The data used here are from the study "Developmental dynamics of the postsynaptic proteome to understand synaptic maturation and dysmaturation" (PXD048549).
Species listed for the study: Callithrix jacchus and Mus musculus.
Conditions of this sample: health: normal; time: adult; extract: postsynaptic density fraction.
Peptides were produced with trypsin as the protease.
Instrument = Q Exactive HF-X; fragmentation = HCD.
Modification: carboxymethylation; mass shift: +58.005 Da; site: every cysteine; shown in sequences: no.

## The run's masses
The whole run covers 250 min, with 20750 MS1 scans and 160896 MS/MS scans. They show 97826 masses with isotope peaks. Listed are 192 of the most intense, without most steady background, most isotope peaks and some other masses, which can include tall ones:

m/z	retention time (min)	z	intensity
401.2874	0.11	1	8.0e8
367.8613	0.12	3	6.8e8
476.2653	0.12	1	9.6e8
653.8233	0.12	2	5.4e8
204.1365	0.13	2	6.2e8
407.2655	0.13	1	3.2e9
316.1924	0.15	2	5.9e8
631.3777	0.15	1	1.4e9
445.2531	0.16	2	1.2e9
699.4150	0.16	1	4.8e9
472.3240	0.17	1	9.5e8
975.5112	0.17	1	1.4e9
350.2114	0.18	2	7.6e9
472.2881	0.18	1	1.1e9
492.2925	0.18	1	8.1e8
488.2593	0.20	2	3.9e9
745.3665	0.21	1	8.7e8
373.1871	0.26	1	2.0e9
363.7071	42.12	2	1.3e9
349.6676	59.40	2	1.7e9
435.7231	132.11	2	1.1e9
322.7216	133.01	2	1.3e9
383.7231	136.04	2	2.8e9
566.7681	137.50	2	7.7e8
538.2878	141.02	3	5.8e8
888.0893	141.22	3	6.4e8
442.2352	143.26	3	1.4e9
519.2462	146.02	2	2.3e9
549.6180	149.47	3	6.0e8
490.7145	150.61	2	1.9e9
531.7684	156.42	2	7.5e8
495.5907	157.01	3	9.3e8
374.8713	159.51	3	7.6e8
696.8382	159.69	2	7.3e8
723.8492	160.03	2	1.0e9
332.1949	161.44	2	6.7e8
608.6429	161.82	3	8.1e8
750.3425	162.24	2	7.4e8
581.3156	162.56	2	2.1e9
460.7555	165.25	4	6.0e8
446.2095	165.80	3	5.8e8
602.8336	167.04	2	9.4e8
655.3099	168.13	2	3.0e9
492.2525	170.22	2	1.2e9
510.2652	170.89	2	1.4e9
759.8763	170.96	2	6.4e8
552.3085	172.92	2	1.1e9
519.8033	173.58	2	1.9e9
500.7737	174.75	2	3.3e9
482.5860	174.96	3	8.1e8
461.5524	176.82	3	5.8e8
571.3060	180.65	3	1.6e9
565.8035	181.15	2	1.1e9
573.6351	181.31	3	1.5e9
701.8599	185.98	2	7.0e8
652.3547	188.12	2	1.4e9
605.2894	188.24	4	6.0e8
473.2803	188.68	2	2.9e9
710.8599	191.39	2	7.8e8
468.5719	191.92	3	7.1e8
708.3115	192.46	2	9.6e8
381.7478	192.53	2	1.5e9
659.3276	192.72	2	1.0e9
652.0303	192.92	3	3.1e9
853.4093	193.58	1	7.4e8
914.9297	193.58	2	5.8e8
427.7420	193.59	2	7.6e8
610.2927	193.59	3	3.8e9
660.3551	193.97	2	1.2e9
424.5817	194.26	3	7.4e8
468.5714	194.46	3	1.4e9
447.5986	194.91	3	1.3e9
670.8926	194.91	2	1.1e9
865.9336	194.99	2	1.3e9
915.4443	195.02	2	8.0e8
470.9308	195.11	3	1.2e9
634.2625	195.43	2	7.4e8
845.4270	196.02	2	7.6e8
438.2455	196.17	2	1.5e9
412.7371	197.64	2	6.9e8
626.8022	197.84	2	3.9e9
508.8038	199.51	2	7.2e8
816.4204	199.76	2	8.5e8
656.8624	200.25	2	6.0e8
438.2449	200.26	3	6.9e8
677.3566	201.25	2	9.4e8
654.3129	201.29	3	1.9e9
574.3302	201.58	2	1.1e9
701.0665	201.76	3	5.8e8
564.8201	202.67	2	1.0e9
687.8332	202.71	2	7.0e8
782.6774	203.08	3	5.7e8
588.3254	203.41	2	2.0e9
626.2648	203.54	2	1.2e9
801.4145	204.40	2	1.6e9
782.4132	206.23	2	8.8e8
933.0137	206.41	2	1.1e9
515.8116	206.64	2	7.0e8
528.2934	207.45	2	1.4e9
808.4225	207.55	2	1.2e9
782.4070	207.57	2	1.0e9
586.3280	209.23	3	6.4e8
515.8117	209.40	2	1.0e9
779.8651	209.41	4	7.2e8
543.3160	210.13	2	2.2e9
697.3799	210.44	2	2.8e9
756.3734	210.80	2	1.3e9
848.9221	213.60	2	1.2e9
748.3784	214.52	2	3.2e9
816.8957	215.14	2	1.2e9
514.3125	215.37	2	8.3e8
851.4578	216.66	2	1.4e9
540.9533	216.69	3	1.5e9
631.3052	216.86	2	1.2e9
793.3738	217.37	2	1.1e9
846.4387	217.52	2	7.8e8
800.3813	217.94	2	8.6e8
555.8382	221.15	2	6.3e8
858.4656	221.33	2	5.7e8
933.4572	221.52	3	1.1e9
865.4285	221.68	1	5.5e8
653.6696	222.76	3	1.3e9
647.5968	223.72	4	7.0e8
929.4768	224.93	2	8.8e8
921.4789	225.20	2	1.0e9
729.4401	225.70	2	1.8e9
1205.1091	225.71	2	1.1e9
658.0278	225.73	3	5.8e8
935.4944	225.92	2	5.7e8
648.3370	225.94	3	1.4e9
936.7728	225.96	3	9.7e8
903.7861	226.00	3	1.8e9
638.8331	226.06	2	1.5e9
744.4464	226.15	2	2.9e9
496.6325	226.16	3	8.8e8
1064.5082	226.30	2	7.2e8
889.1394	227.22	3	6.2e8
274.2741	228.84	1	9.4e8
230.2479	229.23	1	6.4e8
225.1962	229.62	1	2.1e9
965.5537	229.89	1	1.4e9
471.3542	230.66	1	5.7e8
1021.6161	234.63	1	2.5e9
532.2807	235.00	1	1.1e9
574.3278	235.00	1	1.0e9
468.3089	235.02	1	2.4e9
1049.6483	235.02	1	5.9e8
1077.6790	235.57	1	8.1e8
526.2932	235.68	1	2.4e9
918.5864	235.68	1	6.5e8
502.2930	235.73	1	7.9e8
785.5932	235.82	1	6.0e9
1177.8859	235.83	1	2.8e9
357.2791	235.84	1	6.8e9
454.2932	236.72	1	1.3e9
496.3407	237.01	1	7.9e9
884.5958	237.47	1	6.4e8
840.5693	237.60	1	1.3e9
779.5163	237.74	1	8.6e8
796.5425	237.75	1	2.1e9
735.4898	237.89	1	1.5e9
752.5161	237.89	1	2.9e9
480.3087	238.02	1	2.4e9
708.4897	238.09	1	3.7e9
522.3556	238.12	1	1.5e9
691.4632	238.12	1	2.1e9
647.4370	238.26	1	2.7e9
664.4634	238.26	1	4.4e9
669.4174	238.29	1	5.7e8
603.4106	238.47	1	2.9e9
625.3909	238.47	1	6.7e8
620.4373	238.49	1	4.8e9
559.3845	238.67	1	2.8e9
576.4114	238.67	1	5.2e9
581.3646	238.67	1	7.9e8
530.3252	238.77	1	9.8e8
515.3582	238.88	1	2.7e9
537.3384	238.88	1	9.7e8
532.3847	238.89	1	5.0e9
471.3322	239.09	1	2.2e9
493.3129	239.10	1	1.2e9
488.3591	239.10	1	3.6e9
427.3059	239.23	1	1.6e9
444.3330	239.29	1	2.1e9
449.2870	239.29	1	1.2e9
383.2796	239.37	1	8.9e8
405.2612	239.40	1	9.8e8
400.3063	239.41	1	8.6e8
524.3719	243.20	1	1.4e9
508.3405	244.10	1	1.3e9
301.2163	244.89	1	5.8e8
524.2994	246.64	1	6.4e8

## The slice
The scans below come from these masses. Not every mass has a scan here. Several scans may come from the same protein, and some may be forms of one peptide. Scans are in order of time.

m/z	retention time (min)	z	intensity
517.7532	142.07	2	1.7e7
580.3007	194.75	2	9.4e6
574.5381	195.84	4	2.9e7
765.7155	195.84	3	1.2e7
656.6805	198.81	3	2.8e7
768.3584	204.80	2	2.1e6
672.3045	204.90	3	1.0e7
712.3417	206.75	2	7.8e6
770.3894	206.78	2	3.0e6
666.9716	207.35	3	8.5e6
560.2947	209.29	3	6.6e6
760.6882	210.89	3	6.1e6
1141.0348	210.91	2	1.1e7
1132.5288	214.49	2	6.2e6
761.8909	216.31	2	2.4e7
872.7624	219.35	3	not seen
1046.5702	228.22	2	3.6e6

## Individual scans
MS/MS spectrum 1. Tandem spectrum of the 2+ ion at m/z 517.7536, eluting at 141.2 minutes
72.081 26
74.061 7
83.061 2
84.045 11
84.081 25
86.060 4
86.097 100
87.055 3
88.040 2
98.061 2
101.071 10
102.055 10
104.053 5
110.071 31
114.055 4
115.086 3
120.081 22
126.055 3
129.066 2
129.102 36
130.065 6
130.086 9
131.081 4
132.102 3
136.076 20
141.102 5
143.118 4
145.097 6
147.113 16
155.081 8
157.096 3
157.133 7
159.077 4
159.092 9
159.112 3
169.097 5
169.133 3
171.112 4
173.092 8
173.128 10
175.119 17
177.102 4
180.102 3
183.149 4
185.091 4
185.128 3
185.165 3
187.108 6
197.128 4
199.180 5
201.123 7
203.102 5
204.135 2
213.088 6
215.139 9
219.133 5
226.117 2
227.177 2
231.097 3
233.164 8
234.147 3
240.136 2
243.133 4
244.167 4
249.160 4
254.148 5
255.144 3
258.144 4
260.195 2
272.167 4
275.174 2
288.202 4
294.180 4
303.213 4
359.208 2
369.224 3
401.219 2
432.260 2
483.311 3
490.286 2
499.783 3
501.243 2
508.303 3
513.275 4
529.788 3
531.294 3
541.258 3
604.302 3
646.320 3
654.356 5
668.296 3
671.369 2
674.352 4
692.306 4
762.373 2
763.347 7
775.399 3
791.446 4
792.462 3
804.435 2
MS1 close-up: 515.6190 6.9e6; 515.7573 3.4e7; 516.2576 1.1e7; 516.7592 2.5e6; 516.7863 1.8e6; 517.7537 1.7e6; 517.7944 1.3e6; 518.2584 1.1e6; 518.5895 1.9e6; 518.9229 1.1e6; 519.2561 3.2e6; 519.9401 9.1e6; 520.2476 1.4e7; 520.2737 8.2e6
Peptide matches:
1. ASLACGPMVK: almost certain
Source protein: Cytoplasmic dynein 1 heavy chain 1 (DYNC1H1, U3E2G7)
Ions assigned: {"immonium L/I": 86.097, "y1-H2O": 129.102, "immonium V": 72.081, "immonium K-NH3": 84.081, "y1": 147.113, "y1-NH3": 130.086, "y7": 763.347, "b3-H2O": 254.148, "immonium M": 104.053, "y6": 692.306, "b2": 159.077, "a3": 244.167, "a2": 131.081, "y5": 531.294, "y3-H2O": 359.208}

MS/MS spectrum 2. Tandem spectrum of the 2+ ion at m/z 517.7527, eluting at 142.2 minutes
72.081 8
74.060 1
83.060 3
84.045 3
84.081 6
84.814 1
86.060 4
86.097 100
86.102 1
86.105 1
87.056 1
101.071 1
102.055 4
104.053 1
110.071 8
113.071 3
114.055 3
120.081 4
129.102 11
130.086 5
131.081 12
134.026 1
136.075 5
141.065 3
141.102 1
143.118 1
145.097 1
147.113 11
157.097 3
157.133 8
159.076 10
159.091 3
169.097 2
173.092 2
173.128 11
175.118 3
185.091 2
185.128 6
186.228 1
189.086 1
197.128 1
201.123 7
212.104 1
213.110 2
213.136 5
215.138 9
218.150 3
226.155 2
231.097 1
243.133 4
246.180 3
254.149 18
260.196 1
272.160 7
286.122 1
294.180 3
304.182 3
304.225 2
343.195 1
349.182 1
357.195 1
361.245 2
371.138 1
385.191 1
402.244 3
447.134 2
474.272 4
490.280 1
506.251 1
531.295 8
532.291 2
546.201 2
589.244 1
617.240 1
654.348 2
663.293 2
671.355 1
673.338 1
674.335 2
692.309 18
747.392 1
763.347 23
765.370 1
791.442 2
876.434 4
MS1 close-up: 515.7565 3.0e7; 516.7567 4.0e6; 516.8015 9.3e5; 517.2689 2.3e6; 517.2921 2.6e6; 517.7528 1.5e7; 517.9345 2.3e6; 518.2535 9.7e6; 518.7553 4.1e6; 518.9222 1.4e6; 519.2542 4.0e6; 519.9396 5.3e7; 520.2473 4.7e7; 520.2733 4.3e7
Same precursor as scan 1. Shared peaks include scan 1's b2, y1, y5, y6 and y7.
Peptide matches:
1. ASLACGPMVK: almost certain
Source protein: Cytoplasmic dynein 1 heavy chain 1 (DYNC1H1, U3E2G7)
Ions assigned: {"immonium L/I": 86.097, "y7": 763.347, "y6": 692.309, "b3-H2O": 254.149, "a2": 131.081, "y1": 147.113, "SL-CO internal": 173.128, "y1-H2O": 129.102, "b2": 159.076, "LA-CO internal": 157.133, "immonium V": 72.081, "y5": 531.295, "b3": 272.160, "SL internal": 201.123, "immonium K-NH3": 84.081, "LA internal": 185.128, "y1-NH3": 130.086, "y8": 876.434, "y4": 474.272, "y2": 246.180, "b2-H2O": 141.065, "CGPM internal": 447.134, "immonium M": 104.053, "GPM internal": 286.122, "b4": 343.195, "GPMV internal": 385.191}

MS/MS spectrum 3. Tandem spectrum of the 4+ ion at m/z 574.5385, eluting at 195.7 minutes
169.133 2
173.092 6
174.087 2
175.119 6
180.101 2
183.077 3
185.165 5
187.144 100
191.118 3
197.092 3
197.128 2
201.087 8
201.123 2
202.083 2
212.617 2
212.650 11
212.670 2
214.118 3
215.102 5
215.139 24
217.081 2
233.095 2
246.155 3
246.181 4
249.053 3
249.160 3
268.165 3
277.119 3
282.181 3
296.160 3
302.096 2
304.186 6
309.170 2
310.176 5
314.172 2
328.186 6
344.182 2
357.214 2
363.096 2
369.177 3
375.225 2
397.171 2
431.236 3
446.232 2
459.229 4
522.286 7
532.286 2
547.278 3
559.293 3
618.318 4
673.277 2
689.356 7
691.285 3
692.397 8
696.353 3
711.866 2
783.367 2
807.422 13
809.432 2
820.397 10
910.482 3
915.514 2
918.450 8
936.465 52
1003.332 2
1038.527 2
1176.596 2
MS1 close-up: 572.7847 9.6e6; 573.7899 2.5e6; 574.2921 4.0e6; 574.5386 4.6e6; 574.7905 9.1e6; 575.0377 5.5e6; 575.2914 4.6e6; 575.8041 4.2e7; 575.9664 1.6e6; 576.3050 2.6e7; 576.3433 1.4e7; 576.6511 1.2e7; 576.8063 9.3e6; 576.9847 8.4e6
Peptide matches:
1. EAIVNSCVFVHQTLHQANAR: highly likely
Source protein: Cytoplasmic dynein 1 heavy chain 1 (DYNC1H1, U3E2G7)
Ions assigned: {"b2": 201.087, "y1": 175.119, "a2": 173.092, "b3-H2O": 296.160, "y8": 910.482, "y5": 559.293, "y2": 246.155, "y4": 431.236, "y6": 696.353, "b2-H2O": 183.077, "y7": 809.432, "b3": 314.172}

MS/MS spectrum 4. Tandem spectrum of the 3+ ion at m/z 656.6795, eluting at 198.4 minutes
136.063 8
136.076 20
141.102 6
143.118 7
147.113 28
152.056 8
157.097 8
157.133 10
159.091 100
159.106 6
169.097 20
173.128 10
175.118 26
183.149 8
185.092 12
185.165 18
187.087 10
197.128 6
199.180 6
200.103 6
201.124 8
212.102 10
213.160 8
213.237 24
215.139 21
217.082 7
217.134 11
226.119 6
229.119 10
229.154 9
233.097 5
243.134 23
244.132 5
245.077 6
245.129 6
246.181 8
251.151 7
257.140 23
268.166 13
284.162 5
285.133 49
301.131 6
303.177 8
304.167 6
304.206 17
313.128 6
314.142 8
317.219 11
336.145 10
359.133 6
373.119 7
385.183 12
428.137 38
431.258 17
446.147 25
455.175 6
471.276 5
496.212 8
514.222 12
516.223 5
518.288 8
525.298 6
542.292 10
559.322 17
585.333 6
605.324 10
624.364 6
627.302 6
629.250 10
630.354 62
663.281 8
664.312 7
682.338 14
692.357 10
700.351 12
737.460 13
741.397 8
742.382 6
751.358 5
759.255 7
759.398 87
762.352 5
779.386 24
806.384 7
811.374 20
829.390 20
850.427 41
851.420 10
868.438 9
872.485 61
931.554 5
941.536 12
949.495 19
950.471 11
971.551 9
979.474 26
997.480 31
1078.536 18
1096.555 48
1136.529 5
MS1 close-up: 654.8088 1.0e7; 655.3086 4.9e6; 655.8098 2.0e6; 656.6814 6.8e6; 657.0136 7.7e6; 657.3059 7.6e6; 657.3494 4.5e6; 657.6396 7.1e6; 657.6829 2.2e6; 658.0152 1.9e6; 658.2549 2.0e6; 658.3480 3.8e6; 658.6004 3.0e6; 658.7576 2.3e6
Peptide matches:
1. EDLDKVEPAVIEAQNAVK: almost certain
Source protein: Cytoplasmic dynein 1 heavy chain 1 (DYNC1H1, U3E2G7)
Ions assigned: {"y7": 759.398, "y6": 630.354, "y8": 872.485, "b10": 1096.555, "b9": 997.480, "y1": 147.113, "b9-H2O": 979.474, "b7": 829.390, "b7-H2O": 811.374, "b10-H2O": 1078.536, "y5": 559.322, "y4": 431.258, "b6-H2O": 682.338, "PAV internal": 268.166, "AQNA internal": 385.183, "b6": 700.351, "y3": 317.219, "b11++": 605.324, "y5-NH3": 542.292, "y2-NH3": 229.154, "y9": 971.551, "y2": 246.181, "y7-H2O": 741.397, "a2": 217.082, "b4-H2O": 455.175, "b2": 245.077, "y7-NH3": 742.382}

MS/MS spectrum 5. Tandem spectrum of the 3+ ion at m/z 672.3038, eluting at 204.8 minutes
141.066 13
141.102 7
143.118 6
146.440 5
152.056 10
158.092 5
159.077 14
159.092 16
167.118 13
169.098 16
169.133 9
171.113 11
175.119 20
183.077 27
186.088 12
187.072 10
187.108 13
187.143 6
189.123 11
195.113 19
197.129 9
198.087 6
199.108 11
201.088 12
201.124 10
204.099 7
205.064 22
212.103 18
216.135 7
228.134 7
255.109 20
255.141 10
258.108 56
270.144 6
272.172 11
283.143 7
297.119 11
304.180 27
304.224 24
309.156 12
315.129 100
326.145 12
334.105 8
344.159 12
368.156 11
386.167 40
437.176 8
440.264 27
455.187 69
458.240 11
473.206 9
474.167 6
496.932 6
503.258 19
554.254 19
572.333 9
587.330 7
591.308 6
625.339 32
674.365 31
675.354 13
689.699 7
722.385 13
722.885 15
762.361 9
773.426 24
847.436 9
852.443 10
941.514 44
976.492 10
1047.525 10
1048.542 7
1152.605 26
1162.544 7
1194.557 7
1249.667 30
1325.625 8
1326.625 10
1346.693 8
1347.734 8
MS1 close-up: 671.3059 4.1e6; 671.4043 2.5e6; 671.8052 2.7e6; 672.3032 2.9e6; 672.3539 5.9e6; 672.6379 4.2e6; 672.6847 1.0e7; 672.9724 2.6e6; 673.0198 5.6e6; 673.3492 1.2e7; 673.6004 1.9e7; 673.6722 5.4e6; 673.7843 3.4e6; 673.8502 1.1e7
Peptide matches:
1. GTM[+15.9949]GEPTYDAEFQHFLR: highly likely
Source protein: Cytoplasmic dynein 1 heavy chain 1 (DYNC1H1, U3E2G7)
Ions assigned: {"y1": 175.119, "b2": 159.077, "b2-H2O": 141.066, "y10 isotope": 1326.625, "y7": 976.492, "y8": 1047.525, "y12++": 762.361, "y4": 572.333, "y6": 847.436, "y10": 1325.625, "y9": 1162.544, "b5-H2O": 474.167, "y1-NH3": 158.092}

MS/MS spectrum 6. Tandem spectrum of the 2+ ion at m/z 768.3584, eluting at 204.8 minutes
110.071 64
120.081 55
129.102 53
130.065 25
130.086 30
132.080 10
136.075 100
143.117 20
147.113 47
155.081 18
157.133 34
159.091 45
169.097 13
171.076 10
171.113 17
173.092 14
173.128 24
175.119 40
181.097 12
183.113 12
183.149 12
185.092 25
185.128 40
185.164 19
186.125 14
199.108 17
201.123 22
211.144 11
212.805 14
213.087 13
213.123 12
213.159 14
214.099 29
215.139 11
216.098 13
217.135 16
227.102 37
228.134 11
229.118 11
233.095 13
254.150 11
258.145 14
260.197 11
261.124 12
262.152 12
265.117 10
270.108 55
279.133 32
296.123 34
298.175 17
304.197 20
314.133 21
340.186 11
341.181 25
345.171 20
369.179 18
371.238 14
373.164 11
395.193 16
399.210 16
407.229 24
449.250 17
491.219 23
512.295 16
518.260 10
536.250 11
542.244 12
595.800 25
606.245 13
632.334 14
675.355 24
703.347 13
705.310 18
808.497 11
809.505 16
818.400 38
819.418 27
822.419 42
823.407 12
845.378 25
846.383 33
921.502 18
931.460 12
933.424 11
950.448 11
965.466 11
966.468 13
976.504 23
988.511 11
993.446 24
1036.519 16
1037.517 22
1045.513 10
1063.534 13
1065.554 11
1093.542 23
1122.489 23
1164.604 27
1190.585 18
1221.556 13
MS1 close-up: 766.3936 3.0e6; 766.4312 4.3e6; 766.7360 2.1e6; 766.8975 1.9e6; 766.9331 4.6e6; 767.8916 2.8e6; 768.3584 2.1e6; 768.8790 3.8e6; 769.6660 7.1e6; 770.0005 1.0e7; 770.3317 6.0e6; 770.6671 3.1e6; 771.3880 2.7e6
Peptide matches:
1. DPTVEFPPDLCSR via the M+2 peak: more likely than not
Source protein: Cytoplasmic dynein 1 heavy chain 1 (DYNC1H1, U3E2G7), if the peptide is right
Ions assigned: {"immonium F": 120.081, "y1": 175.119, "b3-H2O": 296.123, "y7 isotope": 846.383, "a2": 185.092, "y7": 845.378, "b3": 314.133, "b4-H2O": 395.193, "b2": 213.087, "y2": 262.152, "b5": 542.244, "y4": 536.250}

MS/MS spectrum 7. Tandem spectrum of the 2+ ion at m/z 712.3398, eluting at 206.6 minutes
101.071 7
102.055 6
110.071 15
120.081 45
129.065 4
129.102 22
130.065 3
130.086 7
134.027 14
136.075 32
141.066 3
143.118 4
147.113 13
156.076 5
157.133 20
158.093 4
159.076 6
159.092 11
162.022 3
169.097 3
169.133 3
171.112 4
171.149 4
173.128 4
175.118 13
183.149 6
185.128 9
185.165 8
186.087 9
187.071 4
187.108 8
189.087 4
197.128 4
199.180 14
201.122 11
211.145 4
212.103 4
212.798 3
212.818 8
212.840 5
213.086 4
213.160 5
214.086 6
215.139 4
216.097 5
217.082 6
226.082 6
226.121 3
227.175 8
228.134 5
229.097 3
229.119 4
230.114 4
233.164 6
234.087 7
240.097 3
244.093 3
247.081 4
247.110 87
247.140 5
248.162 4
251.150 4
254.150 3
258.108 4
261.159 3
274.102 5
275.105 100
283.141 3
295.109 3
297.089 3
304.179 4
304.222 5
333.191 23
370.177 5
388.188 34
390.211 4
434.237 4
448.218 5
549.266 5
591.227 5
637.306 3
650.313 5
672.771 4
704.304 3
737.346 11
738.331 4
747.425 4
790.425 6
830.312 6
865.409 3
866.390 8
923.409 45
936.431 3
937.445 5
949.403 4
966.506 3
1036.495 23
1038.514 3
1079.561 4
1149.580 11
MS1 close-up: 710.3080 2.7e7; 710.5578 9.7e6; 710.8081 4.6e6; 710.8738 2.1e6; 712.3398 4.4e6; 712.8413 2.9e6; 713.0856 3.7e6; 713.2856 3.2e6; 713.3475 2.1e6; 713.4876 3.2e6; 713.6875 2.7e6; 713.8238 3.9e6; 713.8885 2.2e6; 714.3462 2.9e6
Peptide matches:
1. CLLLGESTTDWK: almost certain
Source protein: Cytoplasmic dynein 1 heavy chain 1 (DYNC1H1, U3E2G7)
Ions assigned: {"b2": 275.105, "a2": 247.110, "y8": 923.409, "b3": 388.188, "y9": 1036.495, "y2": 333.191, "y1-H2O": 129.102, "LL-CO internal": 199.180, "a1": 134.027, "y1": 147.113, "y10": 1149.580, "immonium W": 159.092, "y6": 737.346, "y7": 866.390, "LL internal": 227.175, "y1-NH3": 130.086, "immonium E": 102.055, "ES internal": 217.082, "GE-CO internal": 159.076, "y3": 448.218, "GES internal": 274.102, "y5": 650.313, "y4": 549.266, "b3-H2O": 370.177, "LG internal": 171.112, "GE internal": 187.071, "ST internal": 189.087, "LG-CO internal": 143.118}

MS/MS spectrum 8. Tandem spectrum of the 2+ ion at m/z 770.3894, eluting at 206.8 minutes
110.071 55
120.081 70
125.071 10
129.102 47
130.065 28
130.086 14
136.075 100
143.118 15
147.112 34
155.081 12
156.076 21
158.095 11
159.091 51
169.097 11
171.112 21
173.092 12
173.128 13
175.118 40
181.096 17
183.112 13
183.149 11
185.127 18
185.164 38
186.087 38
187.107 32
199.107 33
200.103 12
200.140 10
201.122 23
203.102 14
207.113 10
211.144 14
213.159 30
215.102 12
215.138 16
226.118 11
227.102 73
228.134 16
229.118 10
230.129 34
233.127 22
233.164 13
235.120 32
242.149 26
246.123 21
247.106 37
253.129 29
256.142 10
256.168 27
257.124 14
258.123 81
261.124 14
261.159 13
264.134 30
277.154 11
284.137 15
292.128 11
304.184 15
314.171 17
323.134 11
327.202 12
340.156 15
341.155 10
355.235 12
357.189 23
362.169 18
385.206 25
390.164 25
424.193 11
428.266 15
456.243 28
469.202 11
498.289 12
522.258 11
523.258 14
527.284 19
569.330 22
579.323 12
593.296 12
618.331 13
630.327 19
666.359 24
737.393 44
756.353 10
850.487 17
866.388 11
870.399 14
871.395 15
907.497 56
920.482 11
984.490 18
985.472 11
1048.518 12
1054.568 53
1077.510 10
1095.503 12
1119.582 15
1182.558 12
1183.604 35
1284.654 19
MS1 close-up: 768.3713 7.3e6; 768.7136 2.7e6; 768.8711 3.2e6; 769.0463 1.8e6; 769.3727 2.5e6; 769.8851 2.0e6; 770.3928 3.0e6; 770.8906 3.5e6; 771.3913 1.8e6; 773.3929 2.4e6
Peptide matches:
1. WAVAQLNYADM[+15.9949]LK via the M+1 peak: more likely than not
Source protein: Cytoplasmic dynein 1 heavy chain 1 (DYNC1H1, U3E2G7), if the peptide is right
Ions assigned: {"immonium Y": 136.075, "b2": 258.123, "immonium W": 159.091, "y1-H2O": 129.102, "a2": 230.129, "y1": 147.112, "b3": 357.189, "y7 isotope": 871.395, "y4 isotope": 523.258, "y7": 870.399, "y1-NH3": 130.086, "y5": 593.296, "y4": 522.258, "y6": 756.353}

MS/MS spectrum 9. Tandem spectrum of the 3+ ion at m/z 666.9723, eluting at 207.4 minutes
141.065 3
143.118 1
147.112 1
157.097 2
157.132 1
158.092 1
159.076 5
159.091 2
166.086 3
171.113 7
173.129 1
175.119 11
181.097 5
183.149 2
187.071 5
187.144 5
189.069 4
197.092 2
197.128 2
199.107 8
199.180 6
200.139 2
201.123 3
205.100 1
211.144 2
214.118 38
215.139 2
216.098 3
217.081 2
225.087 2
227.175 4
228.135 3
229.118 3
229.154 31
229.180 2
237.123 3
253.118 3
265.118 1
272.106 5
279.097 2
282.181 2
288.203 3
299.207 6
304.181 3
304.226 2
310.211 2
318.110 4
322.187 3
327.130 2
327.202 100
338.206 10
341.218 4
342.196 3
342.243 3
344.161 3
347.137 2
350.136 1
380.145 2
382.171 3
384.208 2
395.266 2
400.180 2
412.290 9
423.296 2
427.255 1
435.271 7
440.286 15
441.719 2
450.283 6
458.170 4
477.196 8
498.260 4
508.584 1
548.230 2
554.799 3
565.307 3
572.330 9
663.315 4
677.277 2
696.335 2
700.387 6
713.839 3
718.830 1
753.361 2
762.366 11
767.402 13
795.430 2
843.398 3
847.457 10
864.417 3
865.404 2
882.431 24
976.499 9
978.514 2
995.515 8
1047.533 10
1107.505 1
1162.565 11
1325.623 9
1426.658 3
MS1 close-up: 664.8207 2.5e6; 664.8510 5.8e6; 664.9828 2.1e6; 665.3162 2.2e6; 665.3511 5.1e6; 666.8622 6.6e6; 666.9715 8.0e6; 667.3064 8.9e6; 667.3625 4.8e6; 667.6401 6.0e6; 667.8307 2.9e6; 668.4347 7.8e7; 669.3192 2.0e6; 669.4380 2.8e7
Compared with scan 5, this peptide measures about 15.99 Da lighter. Shared peaks include that scan's b2, y1, y4, y7, y8, y9, y10 and y12++.
Peptide matches:
1. GTMGEPTYDAEFQHFLR: almost certain
Source protein: Cytoplasmic dynein 1 heavy chain 1 (DYNC1H1, U3E2G7)
Ions assigned: {"y1": 175.119, "y9": 1162.565, "y12++": 762.366, "y8": 1047.533, "y6": 847.457, "y10": 1325.623, "y4": 572.330, "y7": 976.499, "PTYD internal": 477.196, "y3": 435.271, "y5": 700.387, "b2": 159.076, "b3-H2O": 272.106, "MGE internal": 318.110, "y10++": 663.315, "b5-H2O": 458.170, "y11++": 713.839, "y2": 288.203, "b2-H2O": 141.065, "TYD internal": 380.145, "PTYDA internal": 548.230, "PTYDAE internal": 677.277, "y12-H2O++": 753.361, "b4": 347.137, "YDA internal": 350.136, "y1-NH3": 158.092}

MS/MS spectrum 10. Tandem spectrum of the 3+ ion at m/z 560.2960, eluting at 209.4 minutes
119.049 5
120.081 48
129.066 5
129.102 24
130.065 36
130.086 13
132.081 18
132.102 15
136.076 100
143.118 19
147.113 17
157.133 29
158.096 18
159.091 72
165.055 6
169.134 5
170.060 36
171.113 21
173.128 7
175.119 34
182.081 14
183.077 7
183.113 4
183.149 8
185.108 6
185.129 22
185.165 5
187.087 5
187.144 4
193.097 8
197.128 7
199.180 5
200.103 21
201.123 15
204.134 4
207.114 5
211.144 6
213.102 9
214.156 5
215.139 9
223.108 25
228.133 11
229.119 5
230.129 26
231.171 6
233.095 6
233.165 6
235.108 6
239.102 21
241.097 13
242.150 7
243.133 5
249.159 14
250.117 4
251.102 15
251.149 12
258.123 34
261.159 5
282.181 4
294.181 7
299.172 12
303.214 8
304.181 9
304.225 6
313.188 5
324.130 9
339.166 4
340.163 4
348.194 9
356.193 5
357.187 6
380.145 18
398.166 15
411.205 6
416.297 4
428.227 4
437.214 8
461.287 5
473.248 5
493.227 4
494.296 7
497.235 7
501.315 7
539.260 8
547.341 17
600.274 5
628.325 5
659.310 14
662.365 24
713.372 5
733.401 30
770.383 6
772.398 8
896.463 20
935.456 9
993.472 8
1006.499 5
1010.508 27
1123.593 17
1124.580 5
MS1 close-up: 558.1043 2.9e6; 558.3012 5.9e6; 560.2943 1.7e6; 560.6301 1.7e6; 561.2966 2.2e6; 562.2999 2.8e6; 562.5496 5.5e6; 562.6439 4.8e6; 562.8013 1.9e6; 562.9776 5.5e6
Peptide matches:
1. WAVAQLNYADMLKR: almost certain
Source protein: Cytoplasmic dynein 1 heavy chain 1 (DYNC1H1, U3E2G7)
Ions assigned: {"immonium Y": 136.076, "immonium W": 159.091, "y1": 175.119, "b2": 258.123, "y6": 733.401, "y8": 1010.508, "a2": 230.129, "y5": 662.365, "y7": 896.463, "y4": 547.341, "y9": 1123.593, "VAQ internal": 299.172, "b5-NH3": 539.260, "y2": 303.214, "y8-NH3": 993.472, "AVA internal": 242.150, "AQL internal": 313.188, "QLN internal": 356.193, "b4": 428.227, "y3": 416.297}

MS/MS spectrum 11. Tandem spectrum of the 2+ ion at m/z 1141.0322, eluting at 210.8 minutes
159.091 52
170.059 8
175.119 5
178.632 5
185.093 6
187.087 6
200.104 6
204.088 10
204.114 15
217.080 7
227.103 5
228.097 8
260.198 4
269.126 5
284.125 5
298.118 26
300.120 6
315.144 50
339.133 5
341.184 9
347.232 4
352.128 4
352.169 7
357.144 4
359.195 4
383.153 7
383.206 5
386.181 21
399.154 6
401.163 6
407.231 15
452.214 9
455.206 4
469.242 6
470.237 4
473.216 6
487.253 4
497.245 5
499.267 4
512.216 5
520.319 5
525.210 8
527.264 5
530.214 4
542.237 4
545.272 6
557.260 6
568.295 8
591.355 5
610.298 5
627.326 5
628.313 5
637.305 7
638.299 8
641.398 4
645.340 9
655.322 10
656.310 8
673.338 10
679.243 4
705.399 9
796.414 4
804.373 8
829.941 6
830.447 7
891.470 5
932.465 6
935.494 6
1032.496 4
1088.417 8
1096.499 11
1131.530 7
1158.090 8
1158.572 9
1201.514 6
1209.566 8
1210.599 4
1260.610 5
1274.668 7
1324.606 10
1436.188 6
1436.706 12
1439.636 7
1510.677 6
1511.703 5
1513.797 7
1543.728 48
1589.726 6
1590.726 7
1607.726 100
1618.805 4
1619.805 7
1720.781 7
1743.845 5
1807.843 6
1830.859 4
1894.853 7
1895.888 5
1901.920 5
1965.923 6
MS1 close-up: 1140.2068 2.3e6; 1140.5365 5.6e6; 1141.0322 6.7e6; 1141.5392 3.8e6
Peptide matches:
1. WQASSLPADDLCTENAIM[+15.9949]LK via the M+1 peak: almost certain
Source protein: Cytoplasmic dynein 1 heavy chain 1 (DYNC1H1, U3E2G7)
Ions assigned: {"y14": 1607.726, "immonium W": 159.091, "b2": 315.144, "y14-CH4SO": 1543.728, "b2-NH3": 298.118, "b3": 386.181, "y3": 407.231, "y9": 1096.499, "b6": 673.338, "b6-H2O": 655.322, "y11": 1324.606, "y6": 705.399, "y10": 1209.566, "b6-NH3": 656.310, "y14++": 804.373, "y17": 1894.853, "y15": 1720.781, "y14-NH3": 1590.726, "y12": 1439.636, "precursor-H2O++": 1131.530, "y18": 1965.923, "y8": 935.494, "y14-H2O": 1589.726, "PADD internal": 399.154, "QA internal": 200.104, "y16": 1807.843, "b4": 473.216, "y13": 1510.677, "y16-CH4SO": 1743.845, "y4": 520.319, "y5": 591.355, "y11-CH4SO": 1260.610, "y18-CH4SO": 1901.920, "PAD internal": 284.125, "y2": 260.198, "y9-CH4SO": 1032.496, "b4-H2O": 455.206, "b5-H2O": 542.237, "y6-CH4SO": 641.398}

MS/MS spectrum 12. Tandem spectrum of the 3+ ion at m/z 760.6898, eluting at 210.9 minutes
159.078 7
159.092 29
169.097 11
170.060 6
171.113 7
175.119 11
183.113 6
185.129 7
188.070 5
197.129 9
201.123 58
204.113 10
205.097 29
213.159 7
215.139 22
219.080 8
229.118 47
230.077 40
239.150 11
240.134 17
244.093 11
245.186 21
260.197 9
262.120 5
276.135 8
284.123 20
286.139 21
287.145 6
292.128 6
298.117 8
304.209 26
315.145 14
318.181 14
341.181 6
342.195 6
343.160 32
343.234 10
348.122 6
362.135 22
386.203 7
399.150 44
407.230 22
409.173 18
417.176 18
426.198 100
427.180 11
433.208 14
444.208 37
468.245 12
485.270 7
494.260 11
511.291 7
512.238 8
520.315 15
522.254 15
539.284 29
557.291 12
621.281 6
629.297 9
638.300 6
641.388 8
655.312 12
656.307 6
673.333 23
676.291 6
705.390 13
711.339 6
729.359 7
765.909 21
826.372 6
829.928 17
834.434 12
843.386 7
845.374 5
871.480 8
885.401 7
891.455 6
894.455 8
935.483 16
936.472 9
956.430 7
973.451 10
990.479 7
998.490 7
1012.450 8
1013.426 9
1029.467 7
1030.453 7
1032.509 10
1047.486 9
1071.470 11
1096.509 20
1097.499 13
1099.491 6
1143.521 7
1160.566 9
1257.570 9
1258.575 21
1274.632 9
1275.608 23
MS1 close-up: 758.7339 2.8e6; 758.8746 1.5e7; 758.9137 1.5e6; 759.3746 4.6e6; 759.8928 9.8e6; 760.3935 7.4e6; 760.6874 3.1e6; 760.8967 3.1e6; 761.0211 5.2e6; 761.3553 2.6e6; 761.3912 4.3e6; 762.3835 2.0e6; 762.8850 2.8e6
Peptide matches:
1. WQASSLPADDLCTENAIM[+15.9949]LK: almost certain
Source protein: Cytoplasmic dynein 1 heavy chain 1 (DYNC1H1, U3E2G7)
Ions assigned: {"immonium W": 159.092, "b6": 673.333, "y3": 407.230, "y9": 1096.509, "y8": 935.483, "y4": 520.315, "b2": 315.145, "y6": 705.390, "y7": 834.434, "y8++": 468.245, "b6-H2O": 655.312, "b10": 1071.470, "y3-CH4SO": 343.234, "y19++": 1047.486, "y2": 260.197, "b2-NH3": 298.117, "y8-CH4SO": 871.480, "b9": 956.430, "a2": 287.145, "b6-NH3": 656.307}

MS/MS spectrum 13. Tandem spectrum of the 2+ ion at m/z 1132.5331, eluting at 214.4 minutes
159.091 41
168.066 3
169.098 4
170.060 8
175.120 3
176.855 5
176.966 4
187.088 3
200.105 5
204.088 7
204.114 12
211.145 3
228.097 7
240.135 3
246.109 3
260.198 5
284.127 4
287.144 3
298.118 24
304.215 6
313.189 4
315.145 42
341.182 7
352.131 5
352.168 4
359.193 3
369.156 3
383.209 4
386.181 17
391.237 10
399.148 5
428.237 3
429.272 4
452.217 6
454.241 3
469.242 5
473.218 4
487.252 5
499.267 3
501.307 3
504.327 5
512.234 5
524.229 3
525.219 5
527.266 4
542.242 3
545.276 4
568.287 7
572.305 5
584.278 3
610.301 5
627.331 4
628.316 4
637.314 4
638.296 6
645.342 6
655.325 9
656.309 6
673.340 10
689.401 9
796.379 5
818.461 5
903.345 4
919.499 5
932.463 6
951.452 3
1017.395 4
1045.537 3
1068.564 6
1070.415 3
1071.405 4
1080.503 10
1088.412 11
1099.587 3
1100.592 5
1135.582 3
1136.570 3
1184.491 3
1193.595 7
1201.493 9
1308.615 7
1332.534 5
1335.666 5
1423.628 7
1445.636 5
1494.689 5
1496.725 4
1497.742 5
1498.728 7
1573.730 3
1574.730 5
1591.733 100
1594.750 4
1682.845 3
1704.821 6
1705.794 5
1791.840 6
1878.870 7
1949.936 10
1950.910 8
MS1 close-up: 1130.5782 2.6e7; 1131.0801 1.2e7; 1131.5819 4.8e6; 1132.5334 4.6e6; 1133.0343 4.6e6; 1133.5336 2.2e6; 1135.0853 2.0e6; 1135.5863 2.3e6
Relative to scan 12, this peptide measures about 16.00 Da lighter. Recurring here: scan 12's b2, b6 and y2. Shifted by that mass: that scan's y3 to 391.237, y4 to 504.327, y6 to 689.401, y8 to 919.499, y9 to 1080.503.
Peptide matches:
1. WQASSLPADDLCTENAIMLK: almost certain
Source protein: Cytoplasmic dynein 1 heavy chain 1 (DYNC1H1, U3E2G7)
Ions assigned: {"y14": 1591.733, "b2": 315.145, "immonium W": 159.091, "b2-NH3": 298.118, "b3": 386.181, "y18": 1949.936, "b6": 673.340, "y3": 391.237, "y9": 1080.503, "y6": 689.401, "b6-H2O": 655.325, "y11": 1308.615, "y10": 1193.595, "y12": 1423.628, "y17": 1878.870, "ASS-H2O internal": 228.097, "b6-NH3": 656.309, "y15": 1704.821, "y16": 1791.840, "y13": 1494.689, "y14++": 796.379, "QA internal": 200.105, "PADDL internal": 512.234, "PADD internal": 399.148, "y8": 919.499, "y14-NH3": 1574.730, "y4": 504.327, "y2": 260.198, "b4": 473.218, "PA internal": 169.098, "PAD internal": 284.127, "b3-NH3": 369.156, "b5-H2O": 542.242, "ASSL internal": 359.193, "LP internal": 211.145, "y14-H2O": 1573.730, "ASS internal": 246.109}

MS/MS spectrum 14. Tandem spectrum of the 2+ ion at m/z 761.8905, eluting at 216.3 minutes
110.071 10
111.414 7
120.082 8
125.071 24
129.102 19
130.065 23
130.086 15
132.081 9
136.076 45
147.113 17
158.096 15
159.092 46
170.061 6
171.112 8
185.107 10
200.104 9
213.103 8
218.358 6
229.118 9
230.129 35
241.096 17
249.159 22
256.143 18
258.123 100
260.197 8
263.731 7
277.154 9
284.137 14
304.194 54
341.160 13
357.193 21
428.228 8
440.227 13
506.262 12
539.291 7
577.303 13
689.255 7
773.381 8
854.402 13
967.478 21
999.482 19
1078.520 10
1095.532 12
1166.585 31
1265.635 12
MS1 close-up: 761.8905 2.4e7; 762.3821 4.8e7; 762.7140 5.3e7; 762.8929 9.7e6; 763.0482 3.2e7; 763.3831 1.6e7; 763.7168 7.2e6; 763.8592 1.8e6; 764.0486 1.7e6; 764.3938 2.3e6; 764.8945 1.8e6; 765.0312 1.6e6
Compared with scan 10, this peptide measures about 156.10 Da lighter. Shared peaks include scan 10's b2 and b4. Moved by the same mass: that scan's y2 to 147.113 (y1 here), y3 to 260.197 (y2 here), y5 to 506.262 (y4 here), y6 to 577.303 (y5 here), y8 to 854.402 (y7 here).
Peptide matches:
1. WAVAQLNYADMLK: almost certain
Source protein: Cytoplasmic dynein 1 heavy chain 1 (DYNC1H1, U3E2G7)
Ions assigned: {"b2": 258.123, "immonium W": 159.092, "immonium Y": 136.076, "a2": 230.129, "y10": 1166.585, "y8": 967.478, "b3": 357.193, "y1-H2O": 129.102, "y1": 147.113, "y1-NH3": 130.086, "y7": 854.402, "y5": 577.303, "y11": 1265.635, "y4": 506.262, "y9": 1095.532, "y9-NH3": 1078.520, "AQ internal": 200.104, "y2": 260.197, "b4": 428.228, "AV internal": 171.112}

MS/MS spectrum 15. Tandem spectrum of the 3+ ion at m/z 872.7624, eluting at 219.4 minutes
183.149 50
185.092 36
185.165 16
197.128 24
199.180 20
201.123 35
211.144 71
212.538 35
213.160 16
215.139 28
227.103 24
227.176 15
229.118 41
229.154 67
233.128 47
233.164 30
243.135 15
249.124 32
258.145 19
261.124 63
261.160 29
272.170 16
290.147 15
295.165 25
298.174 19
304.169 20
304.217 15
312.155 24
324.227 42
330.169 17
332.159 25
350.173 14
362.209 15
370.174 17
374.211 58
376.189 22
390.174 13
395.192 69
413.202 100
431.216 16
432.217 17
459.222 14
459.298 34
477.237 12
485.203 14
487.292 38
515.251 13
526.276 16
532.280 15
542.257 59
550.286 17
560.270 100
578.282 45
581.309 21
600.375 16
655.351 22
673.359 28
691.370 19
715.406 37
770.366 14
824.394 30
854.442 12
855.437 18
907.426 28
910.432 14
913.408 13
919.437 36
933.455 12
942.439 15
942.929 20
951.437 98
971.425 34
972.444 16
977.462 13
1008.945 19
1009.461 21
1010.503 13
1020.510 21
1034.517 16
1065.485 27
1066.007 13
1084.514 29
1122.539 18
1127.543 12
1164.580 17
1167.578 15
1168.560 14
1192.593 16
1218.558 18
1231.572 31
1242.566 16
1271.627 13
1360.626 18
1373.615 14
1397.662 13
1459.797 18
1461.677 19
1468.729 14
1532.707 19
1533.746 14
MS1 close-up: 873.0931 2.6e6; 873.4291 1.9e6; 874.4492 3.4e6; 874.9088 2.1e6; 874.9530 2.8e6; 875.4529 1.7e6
Peptide matches:
1. YPLIIDPSGQATEFIM[+15.9949]NEYKDR: almost certain
Source protein: Cytoplasmic dynein 1 heavy chain 1 (DYNC1H1, U3E2G7)
Ions assigned: {"IDPS internal": 413.202, "y16++": 951.437, "b2": 261.124, "PSGQAT internal": 542.257, "b3": 374.211, "a2": 233.128, "PLI internal": 324.227, "b4": 487.292, "b6": 715.406, "y16-CH4SO++": 919.437, "a4": 459.298, "y7": 971.425, "y9": 1231.572, "y6": 824.394, "y8": 1084.514, "y7-CH4SO": 907.426, "y18++": 1065.485, "y8-CH4SO": 1020.510, "y4": 581.309, "y16-NH3++": 942.929, "y12": 1532.707, "y17++": 1008.945, "y11": 1461.677, "y10": 1360.626, "PSGQ internal": 370.174, "b5": 600.375, "y9-CH4SO": 1167.578, "y16-H2O++": 942.439, "y2": 290.147}

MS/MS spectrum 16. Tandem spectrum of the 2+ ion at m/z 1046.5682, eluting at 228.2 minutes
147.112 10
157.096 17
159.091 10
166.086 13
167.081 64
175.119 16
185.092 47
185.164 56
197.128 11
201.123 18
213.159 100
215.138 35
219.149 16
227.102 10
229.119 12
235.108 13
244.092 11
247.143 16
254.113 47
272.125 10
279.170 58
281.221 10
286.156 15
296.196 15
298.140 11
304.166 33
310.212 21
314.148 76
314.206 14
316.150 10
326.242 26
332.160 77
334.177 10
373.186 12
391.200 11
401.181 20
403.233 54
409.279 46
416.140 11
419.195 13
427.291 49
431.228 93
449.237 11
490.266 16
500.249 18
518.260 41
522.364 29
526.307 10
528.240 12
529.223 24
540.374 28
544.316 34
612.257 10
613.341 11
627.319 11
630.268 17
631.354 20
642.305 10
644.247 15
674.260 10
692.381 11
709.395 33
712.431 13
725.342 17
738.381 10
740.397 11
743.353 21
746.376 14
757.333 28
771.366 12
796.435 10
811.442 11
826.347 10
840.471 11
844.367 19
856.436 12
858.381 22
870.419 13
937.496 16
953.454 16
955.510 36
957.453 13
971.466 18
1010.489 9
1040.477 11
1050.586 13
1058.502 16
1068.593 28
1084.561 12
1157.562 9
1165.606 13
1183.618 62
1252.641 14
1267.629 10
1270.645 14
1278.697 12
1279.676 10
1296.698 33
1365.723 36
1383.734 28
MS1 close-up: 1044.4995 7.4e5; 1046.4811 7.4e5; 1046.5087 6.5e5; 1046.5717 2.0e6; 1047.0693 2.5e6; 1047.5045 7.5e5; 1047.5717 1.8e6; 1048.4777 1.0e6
Peptide matches:
1. VLITLGDQDIDLSPSFVIF: almost certain
Source protein: Cytoplasmic dynein 1 heavy chain 1 (DYNC1H1, U3E2G7)
Ions assigned: {"b2": 213.159, "PSFV internal": 431.228, "PSF internal": 332.160, "PSF-H2O internal": 314.148, "b11": 1183.618, "y2": 279.170, "a2": 185.164, "b4": 427.291, "SPS-H2O internal": 254.113, "b4-H2O": 409.279, "b13-H2O": 1365.723, "b9": 955.510, "b12": 1296.698, "y6": 709.395, "b5-H2O": 522.364, "b10": 1068.593, "b5": 540.374, "b13": 1383.734, "b3": 326.242, "b9-H2O": 937.496, "y11": 1252.641, "b11-H2O": 1165.606, "b10-H2O": 1050.586, "SPSF internal": 419.195, "b7": 712.431, "y1": 166.086, "b12-H2O": 1278.697, "b8": 840.471, "DLS-H2O internal": 298.140, "GDQD internal": 416.140, "b12-NH3": 1279.676, "SPS internal": 272.125, "DLS internal": 316.150, "SFV internal": 334.177}

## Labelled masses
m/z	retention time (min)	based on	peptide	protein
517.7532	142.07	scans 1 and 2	ASLACGPMVK	DYNC1H1
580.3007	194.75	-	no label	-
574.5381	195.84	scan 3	EAIVNSCVFVHQTLHQANAR	DYNC1H1
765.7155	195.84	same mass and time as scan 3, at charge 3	EAIVNSCVFVHQTLHQANAR	DYNC1H1
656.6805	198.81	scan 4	EDLDKVEPAVIEAQNAVK	DYNC1H1
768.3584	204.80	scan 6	DPTVEFPPDLCSR via the M+2 peak (uncertain)	DYNC1H1, if the peptide is right
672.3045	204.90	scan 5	GTM[+15.9949]GEPTYDAEFQHFLR	DYNC1H1
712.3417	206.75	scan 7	CLLLGESTTDWK	DYNC1H1
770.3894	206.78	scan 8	WAVAQLNYADM[+15.9949]LK via the M+1 peak (uncertain)	DYNC1H1, if the peptide is right
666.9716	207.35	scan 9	GTMGEPTYDAEFQHFLR	DYNC1H1
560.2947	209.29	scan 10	WAVAQLNYADMLKR	DYNC1H1
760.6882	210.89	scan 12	WQASSLPADDLCTENAIM[+15.9949]LK	DYNC1H1
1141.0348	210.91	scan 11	WQASSLPADDLCTENAIM[+15.9949]LK via the M+1 peak	DYNC1H1
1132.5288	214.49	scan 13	WQASSLPADDLCTENAIMLK	DYNC1H1
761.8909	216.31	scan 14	WAVAQLNYADMLK	DYNC1H1
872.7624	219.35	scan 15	YPLIIDPSGQATEFIM[+15.9949]NEYKDR	DYNC1H1
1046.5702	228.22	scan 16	VLITLGDQDIDLSPSFVIF	DYNC1H1

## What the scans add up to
- Scans 1, 2, 3, 4, 5, 7, 9, 10, 11, 12, 13, 14, 15 and 16: 10 peptides of Cytoplasmic dynein 1 heavy chain 1 (DYNC1H1, U3E2G7). These scans cover residues 3141-3160, 3280-3297, 3325-3336, 3385-3408, 3562-3581, 3586-3607, 3660-3678 and 3894-3910 of its 4646 residues. Scans 6 and 8 may belong here too.